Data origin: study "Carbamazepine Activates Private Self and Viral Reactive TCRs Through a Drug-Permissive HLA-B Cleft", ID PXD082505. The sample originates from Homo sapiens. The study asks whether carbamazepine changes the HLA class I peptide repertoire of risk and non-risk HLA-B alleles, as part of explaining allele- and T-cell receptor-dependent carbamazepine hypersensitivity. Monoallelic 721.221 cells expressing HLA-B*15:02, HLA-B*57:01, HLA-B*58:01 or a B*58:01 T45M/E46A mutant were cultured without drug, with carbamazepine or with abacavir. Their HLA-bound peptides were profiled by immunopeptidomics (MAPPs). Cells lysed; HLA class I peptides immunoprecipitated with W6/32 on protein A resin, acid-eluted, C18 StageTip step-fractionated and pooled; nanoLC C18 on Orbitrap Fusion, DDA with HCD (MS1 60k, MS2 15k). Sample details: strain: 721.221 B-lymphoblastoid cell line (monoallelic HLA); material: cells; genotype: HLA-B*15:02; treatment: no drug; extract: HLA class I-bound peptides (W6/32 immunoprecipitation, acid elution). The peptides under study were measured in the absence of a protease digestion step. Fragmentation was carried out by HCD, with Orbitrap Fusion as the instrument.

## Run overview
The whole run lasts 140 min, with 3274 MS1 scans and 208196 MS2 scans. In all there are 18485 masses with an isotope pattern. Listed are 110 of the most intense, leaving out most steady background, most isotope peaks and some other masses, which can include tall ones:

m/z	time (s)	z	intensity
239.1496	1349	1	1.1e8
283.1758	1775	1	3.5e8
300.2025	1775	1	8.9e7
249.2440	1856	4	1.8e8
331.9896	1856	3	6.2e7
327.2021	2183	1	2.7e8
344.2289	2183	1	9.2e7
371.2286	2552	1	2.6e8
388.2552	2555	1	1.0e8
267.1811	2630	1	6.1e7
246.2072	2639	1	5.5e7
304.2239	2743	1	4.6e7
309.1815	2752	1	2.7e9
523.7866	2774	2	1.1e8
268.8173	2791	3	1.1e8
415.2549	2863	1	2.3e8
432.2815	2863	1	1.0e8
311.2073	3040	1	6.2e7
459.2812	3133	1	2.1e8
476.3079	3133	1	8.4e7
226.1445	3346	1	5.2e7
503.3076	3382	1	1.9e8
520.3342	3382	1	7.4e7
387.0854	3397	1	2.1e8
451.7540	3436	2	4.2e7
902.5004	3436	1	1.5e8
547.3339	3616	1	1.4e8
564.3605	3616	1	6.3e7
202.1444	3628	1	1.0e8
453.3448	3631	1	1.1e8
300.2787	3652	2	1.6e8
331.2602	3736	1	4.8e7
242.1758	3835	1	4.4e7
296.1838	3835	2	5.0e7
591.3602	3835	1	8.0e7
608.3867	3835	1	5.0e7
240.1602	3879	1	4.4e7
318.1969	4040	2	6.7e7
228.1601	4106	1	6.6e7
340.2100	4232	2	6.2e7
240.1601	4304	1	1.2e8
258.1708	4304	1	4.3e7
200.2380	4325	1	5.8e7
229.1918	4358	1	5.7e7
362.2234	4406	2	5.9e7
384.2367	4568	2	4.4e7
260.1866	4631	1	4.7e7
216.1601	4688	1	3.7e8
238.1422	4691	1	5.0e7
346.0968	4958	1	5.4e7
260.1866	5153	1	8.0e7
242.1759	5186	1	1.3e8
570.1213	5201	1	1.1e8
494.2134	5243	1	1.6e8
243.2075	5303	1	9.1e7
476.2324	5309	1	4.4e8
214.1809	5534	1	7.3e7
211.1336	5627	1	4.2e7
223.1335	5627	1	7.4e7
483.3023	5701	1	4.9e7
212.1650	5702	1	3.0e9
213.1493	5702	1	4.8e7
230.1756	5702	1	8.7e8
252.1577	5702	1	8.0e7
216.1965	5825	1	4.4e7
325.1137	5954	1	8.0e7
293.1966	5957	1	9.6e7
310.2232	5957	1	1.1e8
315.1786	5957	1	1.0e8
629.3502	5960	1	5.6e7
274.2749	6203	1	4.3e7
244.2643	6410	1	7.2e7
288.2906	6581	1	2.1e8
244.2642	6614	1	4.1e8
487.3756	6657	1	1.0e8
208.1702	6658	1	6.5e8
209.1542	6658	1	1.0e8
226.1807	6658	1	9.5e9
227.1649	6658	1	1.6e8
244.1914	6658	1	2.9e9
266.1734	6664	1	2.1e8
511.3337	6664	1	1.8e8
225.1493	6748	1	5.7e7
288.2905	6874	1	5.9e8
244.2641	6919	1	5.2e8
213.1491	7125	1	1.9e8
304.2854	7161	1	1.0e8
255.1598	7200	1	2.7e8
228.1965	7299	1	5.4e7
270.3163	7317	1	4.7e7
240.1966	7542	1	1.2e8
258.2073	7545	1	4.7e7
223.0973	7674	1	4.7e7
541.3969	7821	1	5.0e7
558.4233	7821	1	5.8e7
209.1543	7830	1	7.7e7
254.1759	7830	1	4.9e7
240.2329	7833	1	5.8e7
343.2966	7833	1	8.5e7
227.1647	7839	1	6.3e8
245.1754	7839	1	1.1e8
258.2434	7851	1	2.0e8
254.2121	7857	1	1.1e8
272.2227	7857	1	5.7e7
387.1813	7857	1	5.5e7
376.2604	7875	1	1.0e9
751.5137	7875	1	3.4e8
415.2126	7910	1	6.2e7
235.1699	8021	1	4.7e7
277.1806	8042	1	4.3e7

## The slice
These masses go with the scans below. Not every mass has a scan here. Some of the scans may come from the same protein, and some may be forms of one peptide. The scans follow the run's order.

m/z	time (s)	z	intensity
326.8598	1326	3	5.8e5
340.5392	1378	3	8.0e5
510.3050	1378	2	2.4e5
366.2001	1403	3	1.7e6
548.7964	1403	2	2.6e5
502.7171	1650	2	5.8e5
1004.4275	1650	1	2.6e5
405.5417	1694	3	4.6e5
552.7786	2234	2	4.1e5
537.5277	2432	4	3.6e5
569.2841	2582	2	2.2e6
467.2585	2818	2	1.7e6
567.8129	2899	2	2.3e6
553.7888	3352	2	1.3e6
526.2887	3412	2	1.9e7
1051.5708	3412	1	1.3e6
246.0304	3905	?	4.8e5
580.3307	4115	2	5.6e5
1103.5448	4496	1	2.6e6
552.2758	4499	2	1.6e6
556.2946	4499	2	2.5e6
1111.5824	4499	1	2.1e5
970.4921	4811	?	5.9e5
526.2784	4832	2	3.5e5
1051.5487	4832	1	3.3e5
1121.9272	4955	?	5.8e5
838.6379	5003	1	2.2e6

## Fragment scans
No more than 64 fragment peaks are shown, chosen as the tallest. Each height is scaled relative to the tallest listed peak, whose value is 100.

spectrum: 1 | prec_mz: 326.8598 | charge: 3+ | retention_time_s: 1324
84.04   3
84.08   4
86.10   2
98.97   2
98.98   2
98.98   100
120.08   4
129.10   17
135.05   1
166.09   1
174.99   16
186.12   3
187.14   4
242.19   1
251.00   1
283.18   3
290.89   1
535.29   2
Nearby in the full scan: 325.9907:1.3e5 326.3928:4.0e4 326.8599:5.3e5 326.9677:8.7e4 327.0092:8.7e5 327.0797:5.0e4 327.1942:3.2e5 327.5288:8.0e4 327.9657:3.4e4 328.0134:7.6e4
Interpreted peaks: y1 +F (166.09), y5 (535.29), a2 (187.14), imm K-NH3 (84.08), imm L/I (86.10), imm F (120.08)
Best candidate: TLKTPGKSF
Posterior probability: 80%

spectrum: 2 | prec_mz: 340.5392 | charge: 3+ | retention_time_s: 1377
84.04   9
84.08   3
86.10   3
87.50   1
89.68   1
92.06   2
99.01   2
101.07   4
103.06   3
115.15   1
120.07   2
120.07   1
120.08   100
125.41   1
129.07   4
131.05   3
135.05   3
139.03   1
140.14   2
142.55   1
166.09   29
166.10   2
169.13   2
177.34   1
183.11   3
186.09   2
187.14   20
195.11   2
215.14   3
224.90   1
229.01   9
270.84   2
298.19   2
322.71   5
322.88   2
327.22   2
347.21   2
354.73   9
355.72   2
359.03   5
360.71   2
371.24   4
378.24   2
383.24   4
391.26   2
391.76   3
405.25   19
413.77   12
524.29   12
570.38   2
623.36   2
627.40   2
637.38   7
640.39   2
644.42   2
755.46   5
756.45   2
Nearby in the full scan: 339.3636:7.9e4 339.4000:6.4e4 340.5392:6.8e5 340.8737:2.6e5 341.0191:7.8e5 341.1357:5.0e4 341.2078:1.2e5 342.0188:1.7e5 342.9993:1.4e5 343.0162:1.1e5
Interpreted peaks: y1 +F (166.09), b2 +TL (215.14), b3 +R (371.24), b5 +KA (570.38), b6 +G (627.40), b7 +Q (755.46), a2 (187.14), int AG (129.07), int GQ (186.09), imm Q-NH3 (84.04), imm K-NH3 (84.08), imm L/I (86.10), imm Q (101.07), imm F (120.08)
Best candidate: TLRKAGQVF
Posterior probability: 98%

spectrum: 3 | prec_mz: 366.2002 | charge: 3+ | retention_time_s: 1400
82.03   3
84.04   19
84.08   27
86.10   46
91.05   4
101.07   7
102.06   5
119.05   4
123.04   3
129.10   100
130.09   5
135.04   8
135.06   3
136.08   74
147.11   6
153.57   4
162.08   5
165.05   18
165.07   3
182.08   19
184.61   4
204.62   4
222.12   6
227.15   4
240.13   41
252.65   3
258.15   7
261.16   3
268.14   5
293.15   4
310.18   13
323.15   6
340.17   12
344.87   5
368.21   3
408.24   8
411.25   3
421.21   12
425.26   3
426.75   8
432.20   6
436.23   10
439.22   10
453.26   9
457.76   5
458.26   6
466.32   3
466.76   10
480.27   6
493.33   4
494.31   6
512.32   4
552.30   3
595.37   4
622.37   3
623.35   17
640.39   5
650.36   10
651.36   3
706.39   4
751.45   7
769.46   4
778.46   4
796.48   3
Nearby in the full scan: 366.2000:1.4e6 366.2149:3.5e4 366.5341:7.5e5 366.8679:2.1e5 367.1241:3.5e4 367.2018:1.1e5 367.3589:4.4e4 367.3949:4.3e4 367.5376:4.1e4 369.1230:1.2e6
Interpreted peaks: y1 +Y (182.08), y2 +K (310.18), y3 +E (439.22), y4 +I (552.30), y6^2 +RL (411.25), b3 +M(ox)QR (432.20), b7^2 (458.26), y2-NH3 (293.15), y3-H2O (421.21), y4-NH3^2 (268.14), y7-NH3^2 (466.76), b3-CH4SO (368.21), precursor-CH4SO^3 (344.87), int RLIE (512.32), imm E-H2O (84.04), imm K-NH3 (84.08), imm L/I (86.10), imm Q (101.07), imm E (102.06), imm Y (136.08)
Best candidate: M(ox)QRLIEKY
Posterior probability: 99%

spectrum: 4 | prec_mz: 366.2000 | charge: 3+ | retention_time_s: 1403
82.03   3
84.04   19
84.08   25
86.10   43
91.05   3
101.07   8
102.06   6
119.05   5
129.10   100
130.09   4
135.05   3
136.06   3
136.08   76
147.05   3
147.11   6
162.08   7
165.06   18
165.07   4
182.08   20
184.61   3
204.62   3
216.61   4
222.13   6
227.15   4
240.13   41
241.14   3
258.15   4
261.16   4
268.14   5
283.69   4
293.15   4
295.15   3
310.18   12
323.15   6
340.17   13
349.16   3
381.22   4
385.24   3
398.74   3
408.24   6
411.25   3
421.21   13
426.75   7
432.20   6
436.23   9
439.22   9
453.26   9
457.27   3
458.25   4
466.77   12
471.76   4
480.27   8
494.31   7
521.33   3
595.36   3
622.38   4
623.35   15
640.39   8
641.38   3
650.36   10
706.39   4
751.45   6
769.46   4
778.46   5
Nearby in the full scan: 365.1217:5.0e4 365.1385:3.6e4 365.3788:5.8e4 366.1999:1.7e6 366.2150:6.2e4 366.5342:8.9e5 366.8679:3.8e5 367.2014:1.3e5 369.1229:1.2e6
Same precursor as scan 3 and at about the same time. The peaks in common include scan 3's b3, b7^2, y1, y2, y3 and y6^2.
Interpreted peaks: y1 +Y (182.08), y2 +K (310.18), y3 +E (439.22), y6^2 +RLI (411.25), b3 +M(ox)QR (432.20), b3^2 (216.61), b7^2 (458.25), y2-NH3 (293.15), y3-H2O (421.21), y4-NH3^2 (268.14), y7-NH3^2 (466.77), imm E-H2O (84.04), imm K-NH3 (84.08), imm L/I (86.10), imm Q (101.07), imm E (102.06), imm Y (136.08)
Best candidate: M(ox)QRLIEKY
Posterior probability: 99%

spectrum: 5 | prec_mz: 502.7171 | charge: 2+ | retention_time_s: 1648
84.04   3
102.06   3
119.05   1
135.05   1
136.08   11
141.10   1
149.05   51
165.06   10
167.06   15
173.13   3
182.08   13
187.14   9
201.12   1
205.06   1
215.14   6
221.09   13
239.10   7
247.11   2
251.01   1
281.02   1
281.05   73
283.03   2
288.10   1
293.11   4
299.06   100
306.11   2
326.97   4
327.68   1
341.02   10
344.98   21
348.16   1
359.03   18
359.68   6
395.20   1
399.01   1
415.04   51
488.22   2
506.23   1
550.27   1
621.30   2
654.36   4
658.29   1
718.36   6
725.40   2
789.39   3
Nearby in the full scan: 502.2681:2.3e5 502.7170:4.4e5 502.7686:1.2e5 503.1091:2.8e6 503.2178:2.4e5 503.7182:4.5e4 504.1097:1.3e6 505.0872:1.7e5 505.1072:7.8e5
Interpreted peaks: y1 +Y (182.08), b2 +TV (201.12), b3 +M(ox) (348.16), b5 +GT (506.23), y2-H2O (293.11), b5-H2O (488.22), a2 (173.13), imm E-H2O (84.04), imm E (102.06), imm Y (136.08)
Best candidate: TVM(ox)GTSTEY
Posterior probability: 90%

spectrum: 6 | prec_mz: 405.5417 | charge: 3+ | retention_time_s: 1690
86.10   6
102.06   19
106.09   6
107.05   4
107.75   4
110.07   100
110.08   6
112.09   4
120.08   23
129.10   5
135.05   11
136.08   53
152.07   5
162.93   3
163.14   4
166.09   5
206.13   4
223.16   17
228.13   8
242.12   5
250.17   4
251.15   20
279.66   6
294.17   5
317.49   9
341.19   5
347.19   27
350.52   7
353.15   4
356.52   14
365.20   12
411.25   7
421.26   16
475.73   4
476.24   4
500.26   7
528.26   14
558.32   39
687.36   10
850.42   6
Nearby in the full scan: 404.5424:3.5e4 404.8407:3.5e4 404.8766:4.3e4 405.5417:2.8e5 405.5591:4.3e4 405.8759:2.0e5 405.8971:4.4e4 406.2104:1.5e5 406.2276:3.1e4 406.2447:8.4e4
Interpreted peaks: y1 +F (166.09), y3 +RV (421.26), y4 +H (558.32), y4^2 (279.66), y5 +E (687.36), y6 +Y (850.42), b2 +HL (251.15), b3 +N (365.20), b4 +Y (528.26), b7^2 +EHR (475.73), b3-H2O (347.19), a2 (223.16), a4 (500.26), int LN (228.13), int HR (294.17), imm L/I (86.10), imm E (102.06), imm H (110.07), imm R-NH3 (112.09), imm F (120.08), imm Y (136.08), b7^2 iso1 (476.24)
Best candidate: HLNYEHRVF
Posterior probability: 99%

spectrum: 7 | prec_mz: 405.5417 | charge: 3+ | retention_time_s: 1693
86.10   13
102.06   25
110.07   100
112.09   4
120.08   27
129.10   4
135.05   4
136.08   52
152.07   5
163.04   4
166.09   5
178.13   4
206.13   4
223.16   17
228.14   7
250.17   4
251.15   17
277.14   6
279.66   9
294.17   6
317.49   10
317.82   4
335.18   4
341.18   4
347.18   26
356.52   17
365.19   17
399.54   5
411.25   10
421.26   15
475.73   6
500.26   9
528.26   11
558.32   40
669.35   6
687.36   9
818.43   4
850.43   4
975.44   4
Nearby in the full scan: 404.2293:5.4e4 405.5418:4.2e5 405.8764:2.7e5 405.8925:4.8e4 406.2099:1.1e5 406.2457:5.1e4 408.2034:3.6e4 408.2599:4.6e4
The same precursor as scan 6 and at about the same time. Shared peaks include scan 6's b4, b7^2, y1, y3, y4, y4^2, y5 and y6.
Interpreted peaks: y1 +F (166.09), y3 +RV (421.26), y4 +H (558.32), y4^2 (279.66), y5 +E (687.36), y6 +Y (850.43), b2 +HL (251.15), b3 +N (365.19), b4 +Y (528.26), b7^2 +EHR (475.73), y5-H2O (669.35), y5-H2O^2 (335.18), b3-H2O (347.18), a2 (223.16), a4 (500.26), precursor-H2O^3 (399.54), int LN (228.14), int HR (294.17), imm L/I (86.10), imm E (102.06), imm H (110.07), imm R-NH3 (112.09), imm F (120.08), imm Y (136.08)
Best candidate: HLNYEHRVF
Posterior probability: 99%

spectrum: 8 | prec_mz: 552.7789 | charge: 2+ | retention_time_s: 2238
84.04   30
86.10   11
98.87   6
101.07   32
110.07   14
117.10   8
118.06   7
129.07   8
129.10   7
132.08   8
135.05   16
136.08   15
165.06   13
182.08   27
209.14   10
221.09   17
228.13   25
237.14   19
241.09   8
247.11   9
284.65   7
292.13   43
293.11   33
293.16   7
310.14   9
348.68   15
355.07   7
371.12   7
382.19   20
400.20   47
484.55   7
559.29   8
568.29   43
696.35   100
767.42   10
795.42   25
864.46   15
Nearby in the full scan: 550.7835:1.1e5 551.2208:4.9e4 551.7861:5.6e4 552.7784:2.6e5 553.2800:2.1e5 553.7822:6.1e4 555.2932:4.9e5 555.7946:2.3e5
Interpreted peaks: y1 +Y (182.08), y2 +Q (310.14), b2 +HV (237.14), b3 +Y (400.20), b5 +PA (568.29), b5^2 (284.65), b6 +Q (696.35), b6^2 (348.68), b7 +V (795.42), y2-H2O (292.13), y2-NH3 (293.11), b3-H2O (382.19), a2 (209.14), a7 (767.42), int QV (228.13), imm Q-NH3 (84.04), imm Q (101.07), imm H (110.07), imm Y (136.08)
Best candidate: HVYPAQVQY
Posterior probability: 99%

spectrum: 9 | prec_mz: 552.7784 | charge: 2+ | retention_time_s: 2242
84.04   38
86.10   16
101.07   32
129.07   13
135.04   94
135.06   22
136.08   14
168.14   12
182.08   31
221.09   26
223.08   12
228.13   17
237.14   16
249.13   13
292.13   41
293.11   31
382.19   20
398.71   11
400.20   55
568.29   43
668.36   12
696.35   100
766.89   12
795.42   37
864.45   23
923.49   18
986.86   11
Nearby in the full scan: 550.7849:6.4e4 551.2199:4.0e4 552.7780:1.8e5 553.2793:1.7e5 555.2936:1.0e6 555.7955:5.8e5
Same precursor as scan 8 and at about the same time. The peaks in common include scan 8's b2, b3, b5, b6, b7 and y1.
Interpreted peaks: y1 +Y (182.08), b2 +HV (237.14), b3 +Y (400.20), b4^2 +P (249.13), b5 +A (568.29), b6 +Q (696.35), b7 +V (795.42), y2-H2O (292.13), y2-NH3 (293.11), b3-H2O (382.19), a6 (668.36), int QV (228.13), imm Q-NH3 (84.04), imm Q (101.07), imm Y (136.08)
Best candidate: HVYPAQVQY
Posterior probability: 99%

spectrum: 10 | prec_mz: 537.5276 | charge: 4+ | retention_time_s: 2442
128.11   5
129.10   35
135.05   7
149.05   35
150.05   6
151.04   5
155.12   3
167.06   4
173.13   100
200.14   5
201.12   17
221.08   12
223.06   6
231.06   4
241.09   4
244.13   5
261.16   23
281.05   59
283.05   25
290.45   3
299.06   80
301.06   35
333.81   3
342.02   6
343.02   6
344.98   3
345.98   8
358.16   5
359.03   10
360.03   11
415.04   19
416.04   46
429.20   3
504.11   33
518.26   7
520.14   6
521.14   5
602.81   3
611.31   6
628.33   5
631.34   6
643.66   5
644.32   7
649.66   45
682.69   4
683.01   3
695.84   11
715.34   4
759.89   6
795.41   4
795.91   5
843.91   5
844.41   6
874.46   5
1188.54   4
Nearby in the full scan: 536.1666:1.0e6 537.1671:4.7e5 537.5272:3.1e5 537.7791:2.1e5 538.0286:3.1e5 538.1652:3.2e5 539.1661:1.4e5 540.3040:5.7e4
Interpreted peaks: nothing assigned
Best candidate: unassigned

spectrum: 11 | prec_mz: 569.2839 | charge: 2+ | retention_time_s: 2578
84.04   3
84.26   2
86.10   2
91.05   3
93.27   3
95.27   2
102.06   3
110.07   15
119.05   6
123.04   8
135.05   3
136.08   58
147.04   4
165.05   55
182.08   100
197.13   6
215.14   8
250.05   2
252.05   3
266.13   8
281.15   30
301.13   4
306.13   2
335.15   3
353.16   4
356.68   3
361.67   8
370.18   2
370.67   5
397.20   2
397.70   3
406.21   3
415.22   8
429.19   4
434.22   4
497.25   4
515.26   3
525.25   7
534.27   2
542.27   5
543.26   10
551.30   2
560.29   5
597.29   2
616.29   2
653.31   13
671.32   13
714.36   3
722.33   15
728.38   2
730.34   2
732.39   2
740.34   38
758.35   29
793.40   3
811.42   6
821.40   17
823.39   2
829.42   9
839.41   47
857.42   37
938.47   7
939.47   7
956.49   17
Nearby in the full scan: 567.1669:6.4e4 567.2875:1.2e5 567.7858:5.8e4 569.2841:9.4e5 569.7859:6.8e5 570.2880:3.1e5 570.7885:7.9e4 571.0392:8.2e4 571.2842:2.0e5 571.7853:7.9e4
Interpreted peaks: y1 +Y (182.08), y2 +V (281.15), b4 (543.26), b5 +Q (671.32), b6 +S (758.35), b7 +V (857.42), b8 +V (956.49), y6-H2O (714.36), b4-H2O (525.25), b5-H2O (653.31), b6-H2O (740.34), b6-H2O^2 (370.67), b7-H2O (839.41), b8-H2O (938.47), a1 (102.06), a2 (215.14), a4 (515.26), a7 (829.42), int HQ (266.13), int YH (301.13), int HQS-H2O (335.15), int HQS (353.16), int LYHQ (542.27), imm E-H2O (84.04), imm L/I (86.10), imm H (110.07), imm Y (136.08), b8-H2O iso1 (939.47)
Best candidate: ELYHQSVVY
Posterior probability: 99%

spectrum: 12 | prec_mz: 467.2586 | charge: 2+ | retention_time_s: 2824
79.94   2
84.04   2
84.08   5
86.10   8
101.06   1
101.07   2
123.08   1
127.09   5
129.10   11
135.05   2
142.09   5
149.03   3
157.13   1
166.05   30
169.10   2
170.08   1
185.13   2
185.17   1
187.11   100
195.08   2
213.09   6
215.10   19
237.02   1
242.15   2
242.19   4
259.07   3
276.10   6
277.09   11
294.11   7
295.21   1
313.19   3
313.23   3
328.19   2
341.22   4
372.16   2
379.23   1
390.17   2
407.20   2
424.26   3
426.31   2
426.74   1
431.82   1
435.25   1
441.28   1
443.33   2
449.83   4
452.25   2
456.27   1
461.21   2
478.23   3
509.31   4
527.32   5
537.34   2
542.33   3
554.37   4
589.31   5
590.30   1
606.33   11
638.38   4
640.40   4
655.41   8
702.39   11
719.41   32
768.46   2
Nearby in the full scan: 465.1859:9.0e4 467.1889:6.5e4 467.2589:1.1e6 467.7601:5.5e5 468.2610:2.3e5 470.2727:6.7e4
Interpreted peaks: y1 +M(ox) (166.05), y2 +Q (294.11), y3 +L (407.20), y4 +A (478.23), y5 +K (606.33), y6 +L (719.41), b2 +DV (215.10), b3 +L (328.19), b5 +KA (527.32), b6 +L (640.40), b7 +Q (768.46), y2-H2O (276.10), y2-NH3 (277.09), y3-NH3 (390.17), y4-NH3 (461.21), y5-CH4SO (542.33), y5-NH3 (589.31), y6-CH4SO (655.41), y6-NH3 (702.39), b5-H2O (509.31), a2 (187.11), int AL-CO (157.13), int AL (185.13), int LQ (242.15), int LK (242.19), int ALQ (313.19), int LKA (313.23), int LKAL (426.31), imm Q-NH3 (84.04), imm K-NH3 (84.08), imm L/I (86.10), imm Q (101.07)
Best candidate: DVLKALQM(ox)
Posterior probability: 95%

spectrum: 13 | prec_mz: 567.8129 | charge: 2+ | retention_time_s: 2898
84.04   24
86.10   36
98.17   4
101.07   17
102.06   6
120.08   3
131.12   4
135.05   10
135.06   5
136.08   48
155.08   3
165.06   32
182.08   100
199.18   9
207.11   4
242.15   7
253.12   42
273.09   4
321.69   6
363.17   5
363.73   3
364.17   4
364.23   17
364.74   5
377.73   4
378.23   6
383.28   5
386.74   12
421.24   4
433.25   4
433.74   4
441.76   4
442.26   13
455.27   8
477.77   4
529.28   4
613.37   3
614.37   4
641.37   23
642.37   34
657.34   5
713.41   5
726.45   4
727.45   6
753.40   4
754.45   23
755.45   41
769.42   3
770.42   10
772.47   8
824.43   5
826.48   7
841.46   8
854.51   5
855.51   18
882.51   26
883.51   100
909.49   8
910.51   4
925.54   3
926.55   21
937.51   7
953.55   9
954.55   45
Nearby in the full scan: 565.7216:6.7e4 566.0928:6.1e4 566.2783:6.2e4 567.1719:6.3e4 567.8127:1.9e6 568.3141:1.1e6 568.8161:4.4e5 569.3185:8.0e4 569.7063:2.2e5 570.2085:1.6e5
Interpreted peaks: y1 +Y (182.08), y2 +A (253.12), b3 +LLR (383.28), b5 +EE (641.37), b6 +L (754.45), b6^2 (377.73), b7 +Q (882.51), b7^2 (441.76), b8 +A (953.55), y3-H2O (363.17), a2 (199.18), a5 (613.37), a6 (726.45), a7 (854.51), imm E-H2O (84.04), imm L/I (86.10), imm Q (101.07), imm E (102.06), imm Y (136.08)
Best candidate: LLREELQAY
Posterior probability: 95%

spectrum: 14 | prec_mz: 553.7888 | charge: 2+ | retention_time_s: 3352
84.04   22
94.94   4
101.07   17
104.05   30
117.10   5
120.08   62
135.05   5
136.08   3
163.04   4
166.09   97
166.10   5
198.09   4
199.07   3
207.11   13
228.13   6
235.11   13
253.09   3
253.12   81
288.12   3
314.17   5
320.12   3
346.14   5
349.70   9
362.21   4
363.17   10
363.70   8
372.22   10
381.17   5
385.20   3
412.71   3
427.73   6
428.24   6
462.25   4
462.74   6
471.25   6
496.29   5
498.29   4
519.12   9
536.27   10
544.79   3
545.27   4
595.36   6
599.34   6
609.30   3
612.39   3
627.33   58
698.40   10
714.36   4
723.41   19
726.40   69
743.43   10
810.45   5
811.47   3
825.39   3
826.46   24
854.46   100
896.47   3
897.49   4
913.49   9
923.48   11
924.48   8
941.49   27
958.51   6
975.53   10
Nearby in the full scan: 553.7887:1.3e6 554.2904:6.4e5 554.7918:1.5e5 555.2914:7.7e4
Interpreted peaks: y1 +F (166.09), y2 +S (253.12), y3 +Q (381.17), y8 (975.53), b3 +MPR (385.20), b4 +L (498.29), b5 +E (627.33), b5^2 (314.17), b6 +V (726.40), b6^2 (363.70), b7 +Q (854.46), b7^2 (427.73), b8 +S (941.49), b8^2 (471.25), y2-H2O (235.11), y3-H2O (363.17), y8-NH3 (958.51), b8-H2O (923.48), b8-H2O^2 (462.25), b8-NH3^2 (462.74), a5 (599.34), a6 (698.40), a7 (826.46), a8 (913.49), precursor-H2O^2 (544.79), precursor-NH3^2 (545.27), int VQ (228.13), int PRLEV (595.36), int PRLEVQ (723.41), imm E-H2O (84.04), imm Q (101.07), imm M (104.05), imm F (120.08), b7^2 iso1 (428.24)
Best candidate: MPRLEVQSF
Posterior probability: 99%

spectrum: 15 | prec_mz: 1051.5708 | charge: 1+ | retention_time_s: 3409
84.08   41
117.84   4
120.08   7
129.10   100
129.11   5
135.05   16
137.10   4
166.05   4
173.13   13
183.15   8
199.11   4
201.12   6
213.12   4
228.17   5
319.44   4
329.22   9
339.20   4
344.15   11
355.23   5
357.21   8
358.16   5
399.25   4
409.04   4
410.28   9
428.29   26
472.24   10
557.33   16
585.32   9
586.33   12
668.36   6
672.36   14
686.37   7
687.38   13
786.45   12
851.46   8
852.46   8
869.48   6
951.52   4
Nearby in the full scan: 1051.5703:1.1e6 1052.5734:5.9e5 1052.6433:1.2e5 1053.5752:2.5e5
Interpreted peaks: y7 (851.46), b2 +TV (201.12), b3 +K (329.22), b4 +V (428.29), b5 +E (557.33), b6 +D (672.36), b4-H2O (410.28), a2 (173.13), int KVE-H2O (339.20), int VED (344.15), int KVE (357.21), int EDL (358.16), int KVED (472.24), imm K-NH3 (84.08), imm F (120.08), y7 iso1 (852.46)
Best candidate: TVKVEDLTF
Posterior probability: 98%

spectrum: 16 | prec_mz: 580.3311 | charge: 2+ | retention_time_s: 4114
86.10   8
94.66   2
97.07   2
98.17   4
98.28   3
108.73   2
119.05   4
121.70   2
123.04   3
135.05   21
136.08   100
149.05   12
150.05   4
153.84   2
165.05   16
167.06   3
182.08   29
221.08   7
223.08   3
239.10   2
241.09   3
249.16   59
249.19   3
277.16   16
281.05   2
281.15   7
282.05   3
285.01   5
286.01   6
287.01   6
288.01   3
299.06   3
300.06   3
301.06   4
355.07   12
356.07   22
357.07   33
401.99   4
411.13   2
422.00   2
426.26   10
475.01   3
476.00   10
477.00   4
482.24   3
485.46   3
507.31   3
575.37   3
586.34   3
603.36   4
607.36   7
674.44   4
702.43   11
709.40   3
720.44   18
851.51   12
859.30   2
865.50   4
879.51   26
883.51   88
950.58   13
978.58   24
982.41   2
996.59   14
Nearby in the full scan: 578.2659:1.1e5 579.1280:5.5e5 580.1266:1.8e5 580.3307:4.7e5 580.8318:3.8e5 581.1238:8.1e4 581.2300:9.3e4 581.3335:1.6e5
Interpreted peaks: y1 +Y (182.08), y2 +V (281.15), y5 +RGL (607.36), y6 +L (720.44), y7 +Y (883.51), y8 +L (996.59), b2 +YL (277.16), b5 +YLR (709.40), b7 +GL (879.51), b8 +V (978.58), a2 (249.16), a7 (851.51), a8 (950.58), imm L/I (86.10), imm Y (136.08)
Best candidate: YLYLRGLVY
Posterior probability: 99%

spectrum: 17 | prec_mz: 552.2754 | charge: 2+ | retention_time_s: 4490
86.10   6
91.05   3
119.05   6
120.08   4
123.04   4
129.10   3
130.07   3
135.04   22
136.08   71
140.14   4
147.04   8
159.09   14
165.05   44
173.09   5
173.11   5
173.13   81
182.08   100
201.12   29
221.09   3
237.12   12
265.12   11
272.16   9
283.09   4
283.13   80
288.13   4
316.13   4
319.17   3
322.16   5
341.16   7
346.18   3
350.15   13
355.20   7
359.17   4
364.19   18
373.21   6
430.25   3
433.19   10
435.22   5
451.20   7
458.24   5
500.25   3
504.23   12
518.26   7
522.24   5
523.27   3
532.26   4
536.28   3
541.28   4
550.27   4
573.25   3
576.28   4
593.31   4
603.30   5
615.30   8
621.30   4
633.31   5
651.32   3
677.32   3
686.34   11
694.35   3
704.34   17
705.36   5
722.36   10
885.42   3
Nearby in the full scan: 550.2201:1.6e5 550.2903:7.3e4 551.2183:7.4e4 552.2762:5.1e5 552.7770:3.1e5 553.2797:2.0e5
Interpreted peaks: y1 +Y (182.08), y2 +T (283.13), b2 +SI (201.12), b3 +Y (364.19), b4 +W (550.27), b5 +T (651.32), b6 +A (722.36), y2-H2O (265.12), y4-H2O (435.22), y5-H2O (536.28), y7-H2O (885.42), b3-H2O (346.18), b4-H2O (532.26), b5-H2O (633.31), b6-H2O (704.34), a2 (173.13), int TA (173.09), int TAV (272.16), int WT (288.13), int YW-CO (322.16), int WTA-H2O (341.16), int YW (350.15), int WTA (359.17), int TAVT (373.21), int YWT-H2O (433.19), int YWT (451.20), int WTAV (458.24), int YWTA (522.24), imm L/I (86.10), imm Y (136.08), imm W (159.09)
Best candidate: SIYWTAVTY
Posterior probability: 99%

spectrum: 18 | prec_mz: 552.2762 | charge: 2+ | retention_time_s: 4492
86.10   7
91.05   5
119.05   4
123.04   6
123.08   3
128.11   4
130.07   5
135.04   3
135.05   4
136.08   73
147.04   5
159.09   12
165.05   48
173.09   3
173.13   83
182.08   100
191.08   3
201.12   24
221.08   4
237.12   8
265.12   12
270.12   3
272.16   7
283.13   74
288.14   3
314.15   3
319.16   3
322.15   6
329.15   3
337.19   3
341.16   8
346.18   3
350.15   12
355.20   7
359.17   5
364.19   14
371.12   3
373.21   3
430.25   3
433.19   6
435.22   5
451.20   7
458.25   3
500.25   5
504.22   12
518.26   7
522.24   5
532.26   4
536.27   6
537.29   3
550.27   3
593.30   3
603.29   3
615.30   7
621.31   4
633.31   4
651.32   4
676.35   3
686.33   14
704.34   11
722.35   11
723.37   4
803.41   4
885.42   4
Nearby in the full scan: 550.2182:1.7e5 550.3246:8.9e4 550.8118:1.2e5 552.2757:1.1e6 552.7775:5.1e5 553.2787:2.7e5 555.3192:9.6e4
The same precursor as scan 17 and at about the same time. Shared peaks include that scan's b2, b3, b4, b5, b6, y1 and y2.
Interpreted peaks: y1 +Y (182.08), y2 +T (283.13), b2 +SI (201.12), b3 +Y (364.19), b4 +W (550.27), b5 +T (651.32), b6 +A (722.35), y2-H2O (265.12), y4-H2O (435.22), y5-H2O (536.27), y7-H2O (885.42), b3-H2O (346.18), b4-H2O (532.26), b6-H2O (704.34), b7-H2O (803.41), a2 (173.13), int TA (173.09), int WT-H2O (270.12), int TAV (272.16), int WT (288.14), int YW-CO (322.15), int WTA-H2O (341.16), int YW (350.15), int WTA (359.17), int TAVT (373.21), int YWT-H2O (433.19), int YWT (451.20), imm L/I (86.10), imm Y (136.08), imm W (159.09)
Best candidate: SIYWTAVTY
Posterior probability: 99%

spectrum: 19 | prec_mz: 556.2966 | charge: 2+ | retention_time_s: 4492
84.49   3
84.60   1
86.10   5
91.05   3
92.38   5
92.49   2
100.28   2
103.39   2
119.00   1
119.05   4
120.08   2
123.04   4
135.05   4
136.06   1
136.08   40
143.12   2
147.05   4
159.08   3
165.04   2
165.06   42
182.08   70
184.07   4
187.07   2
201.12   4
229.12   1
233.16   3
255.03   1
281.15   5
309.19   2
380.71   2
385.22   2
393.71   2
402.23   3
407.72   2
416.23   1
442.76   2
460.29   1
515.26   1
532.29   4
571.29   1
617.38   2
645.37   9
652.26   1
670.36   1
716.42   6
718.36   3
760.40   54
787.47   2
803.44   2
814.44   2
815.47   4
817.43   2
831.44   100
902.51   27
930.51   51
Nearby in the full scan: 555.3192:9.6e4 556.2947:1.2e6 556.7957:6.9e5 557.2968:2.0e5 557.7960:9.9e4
Interpreted peaks: y1 +Y (182.08), y2 +V (281.15), b2 +DL (229.12), b3 +R (385.22), b4 +F (532.29), b5 +I (645.37), b6 +D (760.40), b6^2 (380.71), b7 +A (831.44), b7^2 (416.23), b8 +V (930.51), b4-NH3 (515.26), a2 (201.12), a5 (617.38), a7 (803.44), a8 (902.51), int DA-CO (159.08), int DA (187.07), imm L/I (86.10), imm F (120.08), imm Y (136.08)
Best candidate: DLRFIDAVY
Posterior probability: 99%

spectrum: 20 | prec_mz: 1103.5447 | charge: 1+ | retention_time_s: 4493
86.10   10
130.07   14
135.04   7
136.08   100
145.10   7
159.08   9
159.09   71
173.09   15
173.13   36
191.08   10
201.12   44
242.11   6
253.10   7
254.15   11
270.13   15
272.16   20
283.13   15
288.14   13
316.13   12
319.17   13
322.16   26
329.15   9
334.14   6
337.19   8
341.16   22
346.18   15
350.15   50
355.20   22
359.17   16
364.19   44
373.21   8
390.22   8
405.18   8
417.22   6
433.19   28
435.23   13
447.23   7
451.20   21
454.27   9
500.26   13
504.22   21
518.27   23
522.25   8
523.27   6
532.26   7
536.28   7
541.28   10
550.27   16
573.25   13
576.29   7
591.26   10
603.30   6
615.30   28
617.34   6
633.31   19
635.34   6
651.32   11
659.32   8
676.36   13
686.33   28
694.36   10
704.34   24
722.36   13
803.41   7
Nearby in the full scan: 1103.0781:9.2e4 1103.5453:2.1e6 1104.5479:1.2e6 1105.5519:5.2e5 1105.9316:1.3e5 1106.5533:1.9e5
The same neutral mass as scan 18, at another charge and at about the same time. Recurring here: that scan's b2, b3, b4, b5, b6 and y2.
Interpreted peaks: y2 +TY (283.13), b2 +SI (201.12), b3 +Y (364.19), b4 +W (550.27), b5 +T (651.32), b6 +A (722.36), y4-H2O (435.23), y5-H2O (536.28), b4-H2O (532.26), b5-H2O (633.31), b6-H2O (704.34), b7-H2O (803.41), a2 (173.13), int TA-CO (145.10), int TA (173.09), int TAV-H2O (254.15), int WT-H2O (270.13), int TAV (272.16), int WT (288.14), int YW-CO (322.16), int YW (350.15), int WTA (359.17), int TAVT (373.21), int YWT-H2O (433.19), int YWT (451.20), imm L/I (86.10), imm Y (136.08), imm W (159.09)
Best candidate: SIYWTAVTY
Posterior probability: 99%

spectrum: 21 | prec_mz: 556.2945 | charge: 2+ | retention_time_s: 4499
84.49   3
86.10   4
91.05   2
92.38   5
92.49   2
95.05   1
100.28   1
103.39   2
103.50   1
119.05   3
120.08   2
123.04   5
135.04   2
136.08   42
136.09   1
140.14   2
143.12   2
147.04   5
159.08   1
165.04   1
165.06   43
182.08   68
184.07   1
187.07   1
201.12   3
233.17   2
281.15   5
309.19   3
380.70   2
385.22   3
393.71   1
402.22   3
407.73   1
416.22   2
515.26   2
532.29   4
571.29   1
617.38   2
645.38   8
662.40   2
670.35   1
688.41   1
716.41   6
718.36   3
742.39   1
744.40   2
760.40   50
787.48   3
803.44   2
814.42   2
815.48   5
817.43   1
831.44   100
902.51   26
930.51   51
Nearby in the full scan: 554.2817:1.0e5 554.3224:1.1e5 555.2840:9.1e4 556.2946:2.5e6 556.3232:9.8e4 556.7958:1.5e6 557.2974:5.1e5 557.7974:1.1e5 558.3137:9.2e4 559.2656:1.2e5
Same precursor as scan 19 and at about the same time. Recurring here: scan 19's b5, b6, b6^2, b7, b7^2, b8, y1 and y2.
Interpreted peaks: y1 +Y (182.08), y2 +V (281.15), b3 +DLR (385.22), b4 +F (532.29), b5 +I (645.38), b6 +D (760.40), b6^2 (380.70), b7 +A (831.44), b7^2 (416.22), b8 +V (930.51), b4-NH3 (515.26), b6-H2O (742.39), a2 (201.12), a5 (617.38), a7 (803.44), a8 (902.51), int DA-CO (159.08), int DA (187.07), imm L/I (86.10), imm F (120.08), imm Y (136.08)
Best candidate: DLRFIDAVY
Posterior probability: 99%

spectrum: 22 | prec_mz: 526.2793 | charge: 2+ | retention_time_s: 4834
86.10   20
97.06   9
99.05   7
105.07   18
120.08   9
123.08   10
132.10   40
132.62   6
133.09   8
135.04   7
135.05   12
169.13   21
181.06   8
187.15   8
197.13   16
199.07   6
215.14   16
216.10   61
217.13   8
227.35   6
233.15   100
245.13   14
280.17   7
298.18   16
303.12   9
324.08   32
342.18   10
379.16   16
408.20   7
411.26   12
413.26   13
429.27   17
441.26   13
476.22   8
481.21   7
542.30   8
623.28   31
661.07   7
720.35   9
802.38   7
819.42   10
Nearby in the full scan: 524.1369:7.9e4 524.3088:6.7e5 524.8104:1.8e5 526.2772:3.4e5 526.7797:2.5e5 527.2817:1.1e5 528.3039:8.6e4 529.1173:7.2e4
Interpreted peaks: y1 +L (132.10), y2 +T (233.15), y4 +PV (429.27), b2 +SQ (216.10), b3 +Y (379.16), b4 +P (476.22), b5 +F (623.28), b6 +P (720.35), b7 +V (819.42), y2-H2O (215.14), y4-H2O (411.26), b2-NH3 (199.07), b7-NH3 (802.38), int PV-CO (169.13), int PV (197.13), int PF-CO (217.13), int PF (245.13), int PVT-H2O (280.17), int PVT (298.18), int PFP (342.18), imm L/I (86.10), imm F (120.08)
Best candidate: SQYPFPVTL
Posterior probability: 98%

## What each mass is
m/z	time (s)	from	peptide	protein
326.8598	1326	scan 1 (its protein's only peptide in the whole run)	TLKTPGKSF (uncertain)	PTPN22, if the peptide is right (rests on one peptide)
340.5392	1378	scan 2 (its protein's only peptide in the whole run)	TLRKAGQVF	CNP (rests on one peptide)
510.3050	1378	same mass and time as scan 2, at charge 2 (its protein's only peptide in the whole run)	TLRKAGQVF	CNP (rests on one peptide)
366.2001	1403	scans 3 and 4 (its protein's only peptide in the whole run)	M(ox)QRLIEKY	HJURP (rests on one peptide)
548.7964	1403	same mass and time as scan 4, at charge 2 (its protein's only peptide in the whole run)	M(ox)QRLIEKY	HJURP (rests on one peptide)
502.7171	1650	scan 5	TVM(ox)GTSTEY	WDFY4
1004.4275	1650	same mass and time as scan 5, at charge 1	TVM(ox)GTSTEY	WDFY4
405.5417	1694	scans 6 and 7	HLNYEHRVF	DENND3
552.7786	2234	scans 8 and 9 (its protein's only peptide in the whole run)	HVYPAQVQY	RFX2 (or a close relative) (rests on one peptide)
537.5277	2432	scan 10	not assigned	-
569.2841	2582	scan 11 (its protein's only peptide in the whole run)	ELYHQSVVY	TTI1 (rests on one peptide)
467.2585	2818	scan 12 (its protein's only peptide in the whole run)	DVLKALQM(ox)	MIS18A (rests on one peptide)
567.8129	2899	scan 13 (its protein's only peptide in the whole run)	LLREELQAY	ESPL1 (rests on one peptide)
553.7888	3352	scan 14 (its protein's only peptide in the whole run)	MPRLEVQSF	PIKFYVE (rests on one peptide)
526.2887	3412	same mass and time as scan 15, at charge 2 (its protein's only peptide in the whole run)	TVKVEDLTF	PRMT1 (rests on one peptide)
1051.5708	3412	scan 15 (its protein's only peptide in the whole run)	TVKVEDLTF	PRMT1 (rests on one peptide)
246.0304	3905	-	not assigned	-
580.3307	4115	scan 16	YLYLRGLVY	DENND3
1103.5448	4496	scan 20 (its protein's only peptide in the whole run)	SIYWTAVTY	MARCHF5 (rests on one peptide)
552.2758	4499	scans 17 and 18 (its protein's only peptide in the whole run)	SIYWTAVTY	MARCHF5 (rests on one peptide)
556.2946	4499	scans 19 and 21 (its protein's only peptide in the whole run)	DLRFIDAVY	CEP44 (rests on one peptide)
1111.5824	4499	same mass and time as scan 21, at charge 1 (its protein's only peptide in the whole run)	DLRFIDAVY	CEP44 (rests on one peptide)
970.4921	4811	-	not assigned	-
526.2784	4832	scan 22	SQYPFPVTL	RABGAP1L
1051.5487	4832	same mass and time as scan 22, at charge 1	SQYPFPVTL	RABGAP1L
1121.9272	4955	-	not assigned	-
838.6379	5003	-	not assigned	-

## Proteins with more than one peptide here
- Scans 6, 7 and 16: 2 peptides of DENN domain-containing protein 3 (DENND3, A2RUS2). These scans cover residues 376-384 and 559-567 of its 1198 residues.